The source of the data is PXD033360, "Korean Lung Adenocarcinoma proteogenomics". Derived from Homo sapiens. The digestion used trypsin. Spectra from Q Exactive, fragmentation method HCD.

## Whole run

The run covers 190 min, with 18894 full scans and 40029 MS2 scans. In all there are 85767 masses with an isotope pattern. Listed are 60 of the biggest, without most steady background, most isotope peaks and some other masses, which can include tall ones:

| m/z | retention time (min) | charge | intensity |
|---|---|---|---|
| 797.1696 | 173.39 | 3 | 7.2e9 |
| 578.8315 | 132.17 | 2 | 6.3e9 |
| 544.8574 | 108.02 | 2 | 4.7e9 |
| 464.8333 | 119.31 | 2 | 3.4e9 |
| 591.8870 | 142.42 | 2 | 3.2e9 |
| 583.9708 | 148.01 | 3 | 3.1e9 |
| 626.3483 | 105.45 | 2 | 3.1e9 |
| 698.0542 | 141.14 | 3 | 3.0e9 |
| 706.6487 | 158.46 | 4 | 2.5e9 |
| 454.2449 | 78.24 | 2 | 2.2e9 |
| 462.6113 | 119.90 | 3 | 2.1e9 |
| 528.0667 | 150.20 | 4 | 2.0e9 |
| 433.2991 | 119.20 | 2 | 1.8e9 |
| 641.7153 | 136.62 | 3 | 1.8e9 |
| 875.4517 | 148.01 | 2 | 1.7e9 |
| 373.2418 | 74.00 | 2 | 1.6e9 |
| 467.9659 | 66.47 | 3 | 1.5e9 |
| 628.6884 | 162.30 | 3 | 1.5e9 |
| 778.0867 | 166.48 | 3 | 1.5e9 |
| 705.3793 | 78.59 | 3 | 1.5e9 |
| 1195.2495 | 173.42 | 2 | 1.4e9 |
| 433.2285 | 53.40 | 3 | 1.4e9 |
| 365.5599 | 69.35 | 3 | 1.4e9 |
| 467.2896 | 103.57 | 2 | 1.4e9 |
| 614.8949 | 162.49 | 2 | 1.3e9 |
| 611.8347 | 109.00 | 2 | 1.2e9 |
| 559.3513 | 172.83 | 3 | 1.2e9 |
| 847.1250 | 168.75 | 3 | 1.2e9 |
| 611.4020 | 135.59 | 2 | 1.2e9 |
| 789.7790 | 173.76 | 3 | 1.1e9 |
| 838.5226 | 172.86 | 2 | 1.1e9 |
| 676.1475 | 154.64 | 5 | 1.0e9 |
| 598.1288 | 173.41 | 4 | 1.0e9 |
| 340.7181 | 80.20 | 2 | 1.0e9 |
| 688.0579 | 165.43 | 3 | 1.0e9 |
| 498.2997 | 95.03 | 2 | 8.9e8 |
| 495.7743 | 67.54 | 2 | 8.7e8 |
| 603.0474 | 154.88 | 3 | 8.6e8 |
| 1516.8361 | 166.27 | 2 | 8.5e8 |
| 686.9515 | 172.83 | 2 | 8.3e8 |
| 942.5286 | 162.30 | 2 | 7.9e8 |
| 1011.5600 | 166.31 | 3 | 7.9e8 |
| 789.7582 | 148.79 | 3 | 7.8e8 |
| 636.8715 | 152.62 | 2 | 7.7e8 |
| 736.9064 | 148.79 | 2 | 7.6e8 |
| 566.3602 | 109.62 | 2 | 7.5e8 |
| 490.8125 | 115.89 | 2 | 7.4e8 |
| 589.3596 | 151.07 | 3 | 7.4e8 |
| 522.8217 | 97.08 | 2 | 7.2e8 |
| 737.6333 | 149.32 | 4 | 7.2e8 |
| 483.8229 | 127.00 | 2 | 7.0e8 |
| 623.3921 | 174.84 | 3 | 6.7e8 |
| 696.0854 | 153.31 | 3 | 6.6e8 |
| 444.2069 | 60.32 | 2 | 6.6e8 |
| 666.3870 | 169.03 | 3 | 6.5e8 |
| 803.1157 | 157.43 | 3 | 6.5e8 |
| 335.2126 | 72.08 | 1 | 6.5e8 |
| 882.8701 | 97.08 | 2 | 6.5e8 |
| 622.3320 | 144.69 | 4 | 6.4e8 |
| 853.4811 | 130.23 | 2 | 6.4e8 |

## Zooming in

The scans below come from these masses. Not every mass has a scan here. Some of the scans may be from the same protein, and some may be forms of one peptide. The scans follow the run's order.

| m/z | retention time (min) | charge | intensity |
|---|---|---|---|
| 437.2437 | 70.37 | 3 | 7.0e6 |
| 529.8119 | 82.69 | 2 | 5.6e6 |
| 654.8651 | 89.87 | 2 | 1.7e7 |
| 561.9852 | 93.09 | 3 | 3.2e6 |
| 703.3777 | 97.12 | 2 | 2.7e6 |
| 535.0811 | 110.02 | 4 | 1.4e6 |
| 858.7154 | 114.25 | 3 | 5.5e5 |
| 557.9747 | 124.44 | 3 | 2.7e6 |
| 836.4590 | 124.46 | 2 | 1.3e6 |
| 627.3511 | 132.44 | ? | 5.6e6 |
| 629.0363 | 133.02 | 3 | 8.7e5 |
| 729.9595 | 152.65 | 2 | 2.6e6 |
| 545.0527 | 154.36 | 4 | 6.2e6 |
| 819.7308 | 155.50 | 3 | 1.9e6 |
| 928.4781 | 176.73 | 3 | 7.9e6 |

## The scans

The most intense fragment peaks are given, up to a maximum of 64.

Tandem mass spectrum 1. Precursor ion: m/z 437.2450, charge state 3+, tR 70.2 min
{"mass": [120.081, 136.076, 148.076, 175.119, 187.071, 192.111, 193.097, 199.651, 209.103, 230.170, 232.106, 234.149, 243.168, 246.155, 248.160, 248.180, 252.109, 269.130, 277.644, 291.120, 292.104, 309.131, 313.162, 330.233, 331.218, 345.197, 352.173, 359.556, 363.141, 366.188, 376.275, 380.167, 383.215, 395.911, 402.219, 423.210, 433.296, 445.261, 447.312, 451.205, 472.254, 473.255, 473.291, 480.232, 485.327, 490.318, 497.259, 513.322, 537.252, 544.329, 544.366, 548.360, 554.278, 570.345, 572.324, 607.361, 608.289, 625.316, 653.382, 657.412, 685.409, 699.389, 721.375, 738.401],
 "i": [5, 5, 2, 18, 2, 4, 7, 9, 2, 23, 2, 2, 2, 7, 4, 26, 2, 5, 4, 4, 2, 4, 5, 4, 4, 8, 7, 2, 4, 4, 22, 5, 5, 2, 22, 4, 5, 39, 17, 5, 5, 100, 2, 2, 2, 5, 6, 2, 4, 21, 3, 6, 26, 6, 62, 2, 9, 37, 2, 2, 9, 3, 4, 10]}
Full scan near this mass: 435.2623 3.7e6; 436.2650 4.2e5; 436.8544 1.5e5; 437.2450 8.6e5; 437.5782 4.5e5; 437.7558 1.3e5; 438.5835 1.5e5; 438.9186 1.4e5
Possible identities:
#1 [TMT6plex]-DGAVLAGNHAR	near certain, 99%
Protein: Hemicentin-1 (HMCN1, Q96RW7)
Annotated peaks:
ion	m/z
y1	175.119
y3(2+)	192.111
internal-HA	209.103
whole tag	230.170
y2	246.155
internal-NH	252.109
y5-NH3(2+)	269.130
y5(2+)	277.644
internal-GNH	309.131
y6(2+)	313.162
b1	345.197
y3-NH3	366.188
internal-AGNH	380.167
y3	383.215
b2	402.219
a3	445.261
b3	473.255
y4-NH3	480.232
y4	497.259
y5-NH3	537.252
a4	544.329
y5	554.278
b4	572.324
y6-NH3	608.289
y6	625.316
a5	657.412
b5	685.409
y7-NH3	721.375
y7	738.401

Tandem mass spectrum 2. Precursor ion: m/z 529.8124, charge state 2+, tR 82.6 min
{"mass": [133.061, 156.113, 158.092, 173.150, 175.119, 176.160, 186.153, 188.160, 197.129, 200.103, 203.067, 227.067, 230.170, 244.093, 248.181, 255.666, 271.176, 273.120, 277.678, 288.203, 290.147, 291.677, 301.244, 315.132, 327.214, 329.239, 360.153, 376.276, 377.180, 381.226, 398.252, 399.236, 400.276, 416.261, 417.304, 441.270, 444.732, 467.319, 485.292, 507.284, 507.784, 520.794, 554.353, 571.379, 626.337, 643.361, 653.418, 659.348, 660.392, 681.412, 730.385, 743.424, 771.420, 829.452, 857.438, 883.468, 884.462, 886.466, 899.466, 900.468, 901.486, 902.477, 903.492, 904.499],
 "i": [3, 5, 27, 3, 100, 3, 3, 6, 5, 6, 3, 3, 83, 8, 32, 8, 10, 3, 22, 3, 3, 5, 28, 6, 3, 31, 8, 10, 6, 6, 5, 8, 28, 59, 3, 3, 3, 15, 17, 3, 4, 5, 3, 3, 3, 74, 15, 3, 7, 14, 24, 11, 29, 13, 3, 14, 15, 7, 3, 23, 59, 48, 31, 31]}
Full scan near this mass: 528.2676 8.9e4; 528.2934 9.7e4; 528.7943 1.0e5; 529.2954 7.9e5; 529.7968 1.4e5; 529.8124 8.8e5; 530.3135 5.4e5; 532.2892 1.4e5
Possible identities:
#1 [TMT6plex]-VAQDQLR	very likely, 95%
Protein: Mannosyl-oligosaccharide 1,2-alpha-mannosidase IA (MAN1A1, P33908)
Annotated peaks:
ion	m/z
y1-NH3	158.092
y1	175.119
internal-AQ	200.103
whole tag	230.170
internal-QD	244.093
y2-NH3	271.176
y2	288.203
a1	301.244
internal-AQD	315.132
b1	329.239
y3-H2O	398.252
y3-NH3	399.236
b2	400.276
y3	416.261
b4-NH3	626.337
b4	643.361
y5	659.348
y6	730.385
a5	743.424
b5	771.420

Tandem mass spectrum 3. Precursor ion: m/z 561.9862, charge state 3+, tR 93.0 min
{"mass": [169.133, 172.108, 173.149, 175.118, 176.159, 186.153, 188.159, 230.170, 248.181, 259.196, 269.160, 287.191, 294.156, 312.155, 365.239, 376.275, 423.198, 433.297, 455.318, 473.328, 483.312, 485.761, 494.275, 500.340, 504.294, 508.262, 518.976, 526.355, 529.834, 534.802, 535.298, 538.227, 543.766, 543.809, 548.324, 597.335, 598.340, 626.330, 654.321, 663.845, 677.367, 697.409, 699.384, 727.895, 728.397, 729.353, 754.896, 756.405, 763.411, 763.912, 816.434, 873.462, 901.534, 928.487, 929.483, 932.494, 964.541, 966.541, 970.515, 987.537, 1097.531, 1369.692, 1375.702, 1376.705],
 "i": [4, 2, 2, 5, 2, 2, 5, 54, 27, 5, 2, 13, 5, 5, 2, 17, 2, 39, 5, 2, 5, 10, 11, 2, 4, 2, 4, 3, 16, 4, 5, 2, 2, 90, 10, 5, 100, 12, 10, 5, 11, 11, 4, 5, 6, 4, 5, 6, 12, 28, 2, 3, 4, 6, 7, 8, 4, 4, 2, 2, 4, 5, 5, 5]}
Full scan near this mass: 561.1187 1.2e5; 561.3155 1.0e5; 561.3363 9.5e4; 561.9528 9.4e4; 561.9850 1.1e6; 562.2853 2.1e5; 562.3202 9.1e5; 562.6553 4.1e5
Possible identities:
#1 [TMT6plex]-GPVDVPGREDGK[TMT6plex]	near certain, 99%
Protein: Solute carrier family 38 member 10 (SLC38A10, Q9HBR0)
Annotated peaks:
ion	m/z
whole tag	230.170
a1	259.196
b1	287.191
internal-PVD	312.155
y1	376.275
y2	433.297
a3	455.318
b3	483.312
y7-NH3(2+)	485.761
y7(2+)	494.275
b8(2+)	504.294
y8-H2O(2+)	534.802
y8-NH3(2+)	535.298
y8(2+)	543.809
y3	548.324
b4	598.340
b10(2+)	626.330
y4	677.367
b5	697.409
y11(2+)	699.384
y5-NH3	816.434
y6-NH3	873.462
y7-NH3	970.515
y7	987.537

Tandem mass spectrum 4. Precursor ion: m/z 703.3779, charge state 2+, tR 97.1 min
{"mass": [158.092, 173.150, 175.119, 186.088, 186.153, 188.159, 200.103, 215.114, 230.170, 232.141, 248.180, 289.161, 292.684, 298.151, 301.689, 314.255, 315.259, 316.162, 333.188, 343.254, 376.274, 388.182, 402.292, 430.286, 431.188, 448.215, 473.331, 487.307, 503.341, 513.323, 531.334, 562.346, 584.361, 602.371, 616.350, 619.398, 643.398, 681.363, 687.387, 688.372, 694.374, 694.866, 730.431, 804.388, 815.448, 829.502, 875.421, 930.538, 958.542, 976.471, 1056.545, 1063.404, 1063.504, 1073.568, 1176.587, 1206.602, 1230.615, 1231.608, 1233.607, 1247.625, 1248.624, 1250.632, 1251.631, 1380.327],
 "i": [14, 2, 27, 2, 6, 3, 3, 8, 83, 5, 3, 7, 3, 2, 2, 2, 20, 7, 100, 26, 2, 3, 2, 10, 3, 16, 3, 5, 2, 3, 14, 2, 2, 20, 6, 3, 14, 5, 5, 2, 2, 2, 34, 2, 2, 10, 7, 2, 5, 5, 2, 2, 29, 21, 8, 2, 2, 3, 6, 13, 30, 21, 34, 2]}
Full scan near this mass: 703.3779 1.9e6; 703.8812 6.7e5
Possible identities:
#1 [TMT6plex]-ISTAQVEDTGR	near certain, 99%
Protein: Hemicentin-1 (HMCN1, Q96RW7)
Annotated peaks:
ion	m/z
y1-NH3	158.092
y1	175.119
internal-AQ	200.103
y2-NH3	215.114
whole tag	230.170
y2	232.141
a1	315.259
y3-NH3	316.162
y3	333.188
b1	343.254
internal-STAQ	388.182
a2	402.292
b2	430.286
y4-NH3	431.188
y4	448.215
a3	503.341
b3-H2O	513.323
b3	531.334
b4-H2O	584.361
b4	602.371
precursor-H2O(2+)	694.374
precursor-NH3(2+)	694.866
b5	730.431
y7	804.388
b6	829.502
y8	875.421
b7	958.542
y9	976.471
b8-NH3	1056.545
y10	1063.504
b8	1073.568

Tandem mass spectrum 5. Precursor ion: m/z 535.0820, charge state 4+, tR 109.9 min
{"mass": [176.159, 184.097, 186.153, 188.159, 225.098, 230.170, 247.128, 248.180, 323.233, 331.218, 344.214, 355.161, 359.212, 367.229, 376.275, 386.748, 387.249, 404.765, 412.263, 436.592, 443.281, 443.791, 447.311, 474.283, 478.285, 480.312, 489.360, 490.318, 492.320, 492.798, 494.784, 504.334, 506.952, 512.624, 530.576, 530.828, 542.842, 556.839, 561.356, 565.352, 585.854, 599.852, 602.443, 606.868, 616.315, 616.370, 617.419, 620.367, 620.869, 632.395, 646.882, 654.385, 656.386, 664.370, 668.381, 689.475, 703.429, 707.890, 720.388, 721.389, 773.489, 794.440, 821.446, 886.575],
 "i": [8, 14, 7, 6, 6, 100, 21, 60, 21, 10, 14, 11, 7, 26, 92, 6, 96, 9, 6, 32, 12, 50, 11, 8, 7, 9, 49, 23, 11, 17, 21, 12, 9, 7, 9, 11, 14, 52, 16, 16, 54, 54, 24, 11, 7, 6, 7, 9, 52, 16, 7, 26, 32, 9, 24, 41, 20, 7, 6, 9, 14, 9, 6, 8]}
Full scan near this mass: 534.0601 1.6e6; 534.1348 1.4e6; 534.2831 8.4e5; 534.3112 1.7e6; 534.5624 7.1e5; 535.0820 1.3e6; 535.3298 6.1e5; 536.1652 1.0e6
Possible identities:
#1 [TMT6plex]-K[TMT6plex]ADLPEQAHSIIK[TMT6plex]	very likely, 90%
Protein: Apoptotic protease-activating factor 1 (APAF1, O14727)
Annotated peaks:
ion	m/z
internal-HS	225.098
whole tag	230.170
internal-PEQ	355.161
y1	376.275
b3(2+)	387.249
y5-H2O(2+)	404.765
b4(2+)	443.791
y2	489.360
b5(2+)	492.320
b10(3+)	512.624
precursor-H2O(4+)	530.576
precursor-H2O(4+) M+1	530.828
b6(2+)	556.839
y3	602.443
b7(2+)	620.869
b8(2+)	656.386
y4	689.475
b3	773.489
b4	886.575

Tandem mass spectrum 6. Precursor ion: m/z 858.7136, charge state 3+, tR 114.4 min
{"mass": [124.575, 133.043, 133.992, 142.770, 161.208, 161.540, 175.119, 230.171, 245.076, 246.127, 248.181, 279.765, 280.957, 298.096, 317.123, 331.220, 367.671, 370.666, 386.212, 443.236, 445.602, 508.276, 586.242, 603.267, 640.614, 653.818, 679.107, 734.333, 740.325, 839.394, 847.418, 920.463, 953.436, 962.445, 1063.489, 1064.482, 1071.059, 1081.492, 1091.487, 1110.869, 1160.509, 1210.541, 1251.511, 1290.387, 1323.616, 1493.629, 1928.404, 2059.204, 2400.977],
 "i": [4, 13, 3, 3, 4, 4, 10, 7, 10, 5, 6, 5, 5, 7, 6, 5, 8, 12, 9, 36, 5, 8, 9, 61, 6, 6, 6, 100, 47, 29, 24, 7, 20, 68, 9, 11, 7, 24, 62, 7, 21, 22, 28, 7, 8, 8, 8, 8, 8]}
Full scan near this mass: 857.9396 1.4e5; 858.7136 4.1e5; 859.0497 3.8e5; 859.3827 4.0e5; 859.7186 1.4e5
Possible identities:
#1 [TMT6plex]-TC[Carbamidomethyl]QDIDEC[Carbamidomethyl]LEQNVHC[Carbamidomethyl]GPNR	near certain, 99%
Protein: Hemicentin-1 (HMCN1, Q96RW7)
Annotated peaks:
ion	m/z
C(cam) immonium	133.043
y1	175.119
whole tag	230.171
internal-DE	245.076
internal-HC[Carbamidomethyl]	298.096
b1	331.220
y6(2+)	370.666
y3	386.212
y4	443.236
y5-NH3	586.242
y5	603.267
b4	734.333
y6	740.325
y7	839.394
b5	847.418
y8	953.436
b6	962.445
a7	1063.489
y9	1081.492
b7	1091.487
y10	1210.541
b8	1251.511
y11	1323.616

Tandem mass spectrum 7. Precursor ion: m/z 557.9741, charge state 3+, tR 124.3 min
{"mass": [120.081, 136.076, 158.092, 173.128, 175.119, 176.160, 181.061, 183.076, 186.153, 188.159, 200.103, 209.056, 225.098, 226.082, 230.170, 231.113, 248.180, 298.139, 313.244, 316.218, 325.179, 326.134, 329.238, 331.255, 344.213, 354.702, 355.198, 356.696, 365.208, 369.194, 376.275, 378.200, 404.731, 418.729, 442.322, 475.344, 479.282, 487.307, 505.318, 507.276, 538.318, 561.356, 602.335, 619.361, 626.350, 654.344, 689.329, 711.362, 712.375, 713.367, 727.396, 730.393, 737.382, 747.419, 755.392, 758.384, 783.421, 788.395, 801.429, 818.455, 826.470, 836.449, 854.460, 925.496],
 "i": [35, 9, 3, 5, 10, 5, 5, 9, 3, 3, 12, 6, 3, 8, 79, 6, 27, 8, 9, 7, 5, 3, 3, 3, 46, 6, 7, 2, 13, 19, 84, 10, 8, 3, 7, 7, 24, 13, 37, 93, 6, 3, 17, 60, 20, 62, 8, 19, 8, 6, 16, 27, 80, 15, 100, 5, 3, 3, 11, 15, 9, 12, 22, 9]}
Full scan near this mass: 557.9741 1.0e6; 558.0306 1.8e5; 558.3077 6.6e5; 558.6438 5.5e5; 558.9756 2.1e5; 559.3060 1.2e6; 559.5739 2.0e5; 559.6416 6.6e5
Possible identities:
#1 [TMT6plex]-NYFTVAQNEK[TMT6plex]	near certain, 99%
Protein: Sulfotransferase 1B1 (SULT1B1, O43704)
Annotated peaks:
ion	m/z
F immonium	120.081
Y immonium	136.076
internal-AQ	200.103
whole tag	230.170
a1	316.218
b1	344.213
y4-H2O(2+)	365.208
y1	376.275
a2	479.282
y2-H2O	487.307
y2	505.318
b2	507.276
y3-NH3	602.335
y3	619.361
a3	626.350
b3	654.344
a4	727.396
y4-NH3	730.393
b4-H2O	737.382
y4	747.419
b4	755.392
y5-NH3	801.429
y5	818.455
a5	826.470
b5-H2O	836.449
b5	854.460
b6	925.496

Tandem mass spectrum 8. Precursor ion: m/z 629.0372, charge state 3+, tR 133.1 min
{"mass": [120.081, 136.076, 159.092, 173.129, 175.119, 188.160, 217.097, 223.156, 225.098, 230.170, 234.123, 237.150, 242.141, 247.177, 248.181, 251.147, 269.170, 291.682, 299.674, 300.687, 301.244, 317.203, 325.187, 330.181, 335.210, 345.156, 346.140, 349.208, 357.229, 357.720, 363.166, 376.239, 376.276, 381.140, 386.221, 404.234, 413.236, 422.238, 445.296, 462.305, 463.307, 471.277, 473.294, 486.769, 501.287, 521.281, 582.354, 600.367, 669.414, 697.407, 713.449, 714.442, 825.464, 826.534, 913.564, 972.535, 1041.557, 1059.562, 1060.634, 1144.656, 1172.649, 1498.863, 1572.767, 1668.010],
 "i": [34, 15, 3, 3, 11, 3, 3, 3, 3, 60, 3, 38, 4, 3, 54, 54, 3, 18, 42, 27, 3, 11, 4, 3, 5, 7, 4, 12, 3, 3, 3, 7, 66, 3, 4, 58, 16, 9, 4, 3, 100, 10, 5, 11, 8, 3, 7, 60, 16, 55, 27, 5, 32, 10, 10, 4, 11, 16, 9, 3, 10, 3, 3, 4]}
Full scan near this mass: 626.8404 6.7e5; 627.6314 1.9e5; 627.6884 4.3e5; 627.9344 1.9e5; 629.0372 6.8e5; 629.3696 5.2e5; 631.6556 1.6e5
Possible identities:
#1 [TMT6plex]-SSPPVQFSLLHSK[TMT6plex]	near certain, 99%
Protein: AP-2 complex subunit alpha-1 (AP2A1, O95782)
Annotated peaks:
ion	m/z
F immonium	120.081
internal-HS	225.098
whole tag	230.170
y3-H2O(2+)	291.682
y3(2+)	300.687
b1	317.203
internal-PVQ	325.187
internal-QFS-H2O	345.156
y4(2+)	357.229
internal-QFS	363.166
a2	376.239
y1	376.276
b2-H2O	386.221
b2	404.234
internal-PPVQ	422.238
y2-H2O	445.296
y2	463.307
a3	473.294
b3	501.287
y3-H2O	582.354
y3	600.367
a5	669.414
b5	697.407
y4	713.449
b6	825.464
y5	826.534
y6	913.564
b7	972.535
b8-H2O	1041.557
b8	1059.562
y7	1060.634
a9	1144.656
b9	1172.649

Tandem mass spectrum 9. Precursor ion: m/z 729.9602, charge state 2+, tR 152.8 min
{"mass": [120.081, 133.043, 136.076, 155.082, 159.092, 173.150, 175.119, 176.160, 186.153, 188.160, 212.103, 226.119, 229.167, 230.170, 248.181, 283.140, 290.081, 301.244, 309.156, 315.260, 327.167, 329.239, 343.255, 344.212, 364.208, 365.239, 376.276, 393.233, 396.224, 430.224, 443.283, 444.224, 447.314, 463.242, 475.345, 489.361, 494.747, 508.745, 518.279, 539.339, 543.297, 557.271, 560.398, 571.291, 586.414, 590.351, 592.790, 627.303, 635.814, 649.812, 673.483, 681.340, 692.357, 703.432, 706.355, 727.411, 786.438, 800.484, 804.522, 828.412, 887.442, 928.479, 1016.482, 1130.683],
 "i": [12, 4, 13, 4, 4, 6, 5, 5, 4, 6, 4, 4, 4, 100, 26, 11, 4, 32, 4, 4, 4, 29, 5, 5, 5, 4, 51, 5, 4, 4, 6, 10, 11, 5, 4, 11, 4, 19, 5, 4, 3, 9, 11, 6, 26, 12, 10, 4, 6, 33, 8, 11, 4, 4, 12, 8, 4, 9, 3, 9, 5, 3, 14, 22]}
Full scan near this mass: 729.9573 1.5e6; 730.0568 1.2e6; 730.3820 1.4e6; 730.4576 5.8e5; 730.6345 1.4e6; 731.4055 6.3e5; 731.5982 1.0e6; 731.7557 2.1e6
Possible identities:
#1 [TMT6plex]-VPGATMLLAK[TMT6plex]	near certain, 99%
Protein: Methylmalonate-semialdehyde/malonate-semialdehyde dehydrogenase [acylating], mitochondrial (ALDH6A1, Q02252)
Annotated peaks:
ion	m/z
internal-PGA	226.119
whole tag	230.170
a1	301.244
internal-PGAT	327.167
b1	329.239
y1	376.276
y2	447.314
y3	560.398
internal-PGATML	571.291
y4	673.483
b6	786.438
y5	804.522
y9	1130.683

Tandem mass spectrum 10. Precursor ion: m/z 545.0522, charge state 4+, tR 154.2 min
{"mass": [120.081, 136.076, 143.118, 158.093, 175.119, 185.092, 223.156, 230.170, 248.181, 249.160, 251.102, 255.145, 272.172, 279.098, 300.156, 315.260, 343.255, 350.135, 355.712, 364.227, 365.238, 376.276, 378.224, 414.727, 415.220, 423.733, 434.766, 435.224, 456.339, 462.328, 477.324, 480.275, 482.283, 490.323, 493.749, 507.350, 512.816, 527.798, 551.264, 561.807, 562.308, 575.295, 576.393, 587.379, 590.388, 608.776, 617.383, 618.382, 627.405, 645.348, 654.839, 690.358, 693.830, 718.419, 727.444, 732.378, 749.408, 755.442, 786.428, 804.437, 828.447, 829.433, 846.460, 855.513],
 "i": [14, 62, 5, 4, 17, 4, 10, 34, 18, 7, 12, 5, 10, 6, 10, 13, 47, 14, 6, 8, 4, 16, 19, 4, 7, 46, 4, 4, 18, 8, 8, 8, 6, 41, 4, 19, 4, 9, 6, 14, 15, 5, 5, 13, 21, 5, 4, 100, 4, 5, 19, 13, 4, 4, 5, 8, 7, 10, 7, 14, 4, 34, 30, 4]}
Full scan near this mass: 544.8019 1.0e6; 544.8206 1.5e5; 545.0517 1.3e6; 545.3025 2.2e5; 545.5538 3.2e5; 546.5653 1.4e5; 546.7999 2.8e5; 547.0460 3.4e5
Possible identities:
#1 [TMT6plex]-LFQHIADYLPSYARPR with an M+1 precursor	near certain, 99%
Protein: Long-chain fatty acid transport protein 2 (SLC27A2, O14975)
Annotated peaks:
ion	m/z
F immonium	120.081
Y immonium	136.076
y1-NH3	158.093
y1	175.119
internal-PS	185.092
whole tag	230.170
internal-SY	251.102
y2-NH3	255.145
y2	272.172
internal-DY	279.098
internal-IAD	300.156
a1	315.260
b1	343.255
internal-ADY	350.135
b4(2+)	378.224
y7-H2O(2+)	414.727
y7-NH3(2+)	415.220
y7(2+)	423.733
b5(2+)	434.766
a2	462.328
y8(2+)	480.275
y4-NH3	482.283
b2	490.323
b7(2+)	527.798
y9(2+)	561.807
y9(2+) M+1	562.308
internal-PSYAR	575.295
a3	590.388
b3	618.382
y5-NH3	645.348
y11(2+)	654.839
a4	727.444
y6-NH3	732.378
y6	749.408
b4	755.442
y7-H2O	828.447
y7-NH3	829.433
y7	846.460

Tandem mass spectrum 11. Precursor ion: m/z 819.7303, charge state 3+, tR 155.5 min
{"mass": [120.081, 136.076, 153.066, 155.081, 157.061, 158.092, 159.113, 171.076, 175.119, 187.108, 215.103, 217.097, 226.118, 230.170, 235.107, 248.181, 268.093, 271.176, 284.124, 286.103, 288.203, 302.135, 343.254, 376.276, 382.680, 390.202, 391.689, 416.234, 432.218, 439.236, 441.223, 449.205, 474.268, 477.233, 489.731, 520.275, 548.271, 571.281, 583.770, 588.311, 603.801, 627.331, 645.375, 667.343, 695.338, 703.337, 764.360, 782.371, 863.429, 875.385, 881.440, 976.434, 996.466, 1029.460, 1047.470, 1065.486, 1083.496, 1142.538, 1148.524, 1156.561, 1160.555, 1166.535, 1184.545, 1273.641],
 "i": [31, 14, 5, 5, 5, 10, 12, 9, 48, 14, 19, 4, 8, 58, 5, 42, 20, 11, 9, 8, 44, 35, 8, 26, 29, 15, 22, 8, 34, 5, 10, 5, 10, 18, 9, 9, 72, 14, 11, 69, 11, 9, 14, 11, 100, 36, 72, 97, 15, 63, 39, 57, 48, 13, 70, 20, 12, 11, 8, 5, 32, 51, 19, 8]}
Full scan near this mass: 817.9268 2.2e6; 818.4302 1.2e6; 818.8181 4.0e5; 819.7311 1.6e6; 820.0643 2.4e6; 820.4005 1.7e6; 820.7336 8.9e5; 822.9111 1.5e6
Possible identities:
#1 [TMT6plex]-C[Carbamidomethyl]SAFSVDSTLLATGDDNGEIR	near certain, 99%
Protein: Apoptotic protease-activating factor 1 (APAF1, O14727)
Annotated peaks:
ion	m/z
F immonium	120.081
y1-NH3	158.092
internal-SV-CO	159.113
y1	175.119
internal-SV	187.108
internal-VD	215.103
internal-FS-H2O	217.097
whole tag	230.170
internal-FS	235.107
y2-NH3	271.176
internal-SVD-H2O	284.124
y2	288.203
internal-SVD	302.135
b1	390.202
internal-FSVD	449.205
y4	474.268
b2	477.233
a3	520.275
b3	548.271
y5-NH3	571.281
y5	588.311
a4	667.343
b4	695.338
y6	703.337
b5-H2O	764.360
b5	782.371
b6-H2O	863.429
y8	875.385
b6	881.440
y9	976.434
b7	996.466
y10-H2O	1029.460
y10	1047.470
b8-H2O	1065.486
b8	1083.496
y11-H2O	1142.538
y11	1160.555
b9-H2O	1166.535
b9	1184.545
y12	1273.641

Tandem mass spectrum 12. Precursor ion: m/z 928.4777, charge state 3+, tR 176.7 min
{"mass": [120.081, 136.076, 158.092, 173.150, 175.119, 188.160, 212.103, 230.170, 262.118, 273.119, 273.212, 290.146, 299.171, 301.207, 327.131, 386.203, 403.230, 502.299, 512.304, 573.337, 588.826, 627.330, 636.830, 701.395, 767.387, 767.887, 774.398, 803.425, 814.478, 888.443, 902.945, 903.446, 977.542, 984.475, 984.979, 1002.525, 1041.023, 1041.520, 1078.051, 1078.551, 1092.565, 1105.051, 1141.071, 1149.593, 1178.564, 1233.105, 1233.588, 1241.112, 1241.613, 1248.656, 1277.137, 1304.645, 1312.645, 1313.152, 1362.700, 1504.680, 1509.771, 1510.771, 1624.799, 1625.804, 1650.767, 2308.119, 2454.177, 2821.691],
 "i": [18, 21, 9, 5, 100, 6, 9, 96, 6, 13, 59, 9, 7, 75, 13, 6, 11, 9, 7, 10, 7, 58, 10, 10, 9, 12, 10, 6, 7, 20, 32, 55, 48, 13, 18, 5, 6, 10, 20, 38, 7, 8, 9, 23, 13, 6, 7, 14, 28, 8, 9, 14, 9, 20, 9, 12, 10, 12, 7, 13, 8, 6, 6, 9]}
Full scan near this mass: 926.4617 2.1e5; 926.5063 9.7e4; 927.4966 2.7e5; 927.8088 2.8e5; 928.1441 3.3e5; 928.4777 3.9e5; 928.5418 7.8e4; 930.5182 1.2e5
Possible identities:
#1 [TMT6plex]-APNDFNLRDFNVGDYIQAVLDR with an M+2 precursor	near certain, 99%
Protein: Glycogen phosphorylase, liver form (PYGL, P06737)
Annotated peaks:
ion	m/z
F immonium	120.081
Y immonium	136.076
y1-NH3	158.092
y1	175.119
internal-PN	212.103
whole tag	230.170
internal-FN	262.118
y2-NH3	273.119
a1	273.212
y2	290.146
internal-QAV	299.171
b1	301.207
internal-PND	327.131
y3-NH3	386.203
y3	403.230
y4	502.299
b3	512.304
y5	573.337
b4	627.330
b9(2+)	636.830
y6	701.395
b11(2+)	767.387
b11(2+) M+1	767.887
b5	774.398
y7	814.478
b6	888.443
b14(2+)	902.945
b14(2+) M+1	903.446
y8	977.542
b15(2+)	984.475
b15(2+) M+1	984.979
b16(2+)	1041.023
b16(2+) M+1	1041.520
y18(2+)	1078.051
y18(2+) M+1	1078.551
y9	1092.565
b17(2+)	1105.051
y10	1149.593
y21(2+)	1241.112
y21(2+) M+1	1241.613
y11	1248.656
y12	1362.700
y13	1509.771
y13 M+1	1510.771
y14	1624.799
y14 M+1	1625.804

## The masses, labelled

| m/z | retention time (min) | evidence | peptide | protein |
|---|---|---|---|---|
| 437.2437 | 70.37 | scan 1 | [TMT6plex]-DGAVLAGNHAR | HMCN1 |
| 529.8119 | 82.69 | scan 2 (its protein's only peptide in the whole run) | [TMT6plex]-VAQDQLR | MAN1A1 (rests on one peptide) |
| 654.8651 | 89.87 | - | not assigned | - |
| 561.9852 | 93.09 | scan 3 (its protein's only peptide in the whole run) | [TMT6plex]-GPVDVPGREDGK[TMT6plex] | SLC38A10 (rests on one peptide) |
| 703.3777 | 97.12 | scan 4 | [TMT6plex]-ISTAQVEDTGR | HMCN1 |
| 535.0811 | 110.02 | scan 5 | [TMT6plex]-K[TMT6plex]ADLPEQAHSIIK[TMT6plex] | APAF1 |
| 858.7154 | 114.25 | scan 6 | [TMT6plex]-TC[Carbamidomethyl]QDIDEC[Carbamidomethyl]LEQNVHC[Carbamidomethyl]GPNR | HMCN1 |
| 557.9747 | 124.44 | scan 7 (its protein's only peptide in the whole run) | [TMT6plex]-NYFTVAQNEK[TMT6plex] | SULT1B1 (rests on one peptide) |
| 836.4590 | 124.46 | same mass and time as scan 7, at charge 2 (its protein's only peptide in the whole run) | [TMT6plex]-NYFTVAQNEK[TMT6plex] | SULT1B1 (rests on one peptide) |
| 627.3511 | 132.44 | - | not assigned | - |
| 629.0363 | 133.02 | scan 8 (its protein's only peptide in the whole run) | [TMT6plex]-SSPPVQFSLLHSK[TMT6plex] | AP2A1 (rests on one peptide) |
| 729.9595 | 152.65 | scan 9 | [TMT6plex]-VPGATMLLAK[TMT6plex] | ALDH6A1 |
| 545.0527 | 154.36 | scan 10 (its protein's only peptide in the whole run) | [TMT6plex]-LFQHIADYLPSYARPR with an M+1 precursor | SLC27A2 (rests on one peptide) |
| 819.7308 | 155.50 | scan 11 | [TMT6plex]-C[Carbamidomethyl]SAFSVDSTLLATGDDNGEIR | APAF1 |
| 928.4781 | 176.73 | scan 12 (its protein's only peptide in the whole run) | [TMT6plex]-APNDFNLRDFNVGDYIQAVLDR with an M+2 precursor | PYGL (rests on one peptide) |

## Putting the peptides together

- Scans 1, 4 and 6: 3 peptides of Hemicentin-1 (HMCN1, Q96RW7). These scans cover residues 3586-3596, 3749-3759 and 5469-5487 of its 5635 residues.
- Scans 5 and 11: 2 peptides of Apoptotic protease-activating factor 1 (APAF1, O14727). These scans cover residues 303-315 and 1132-1152 of its 1248 residues.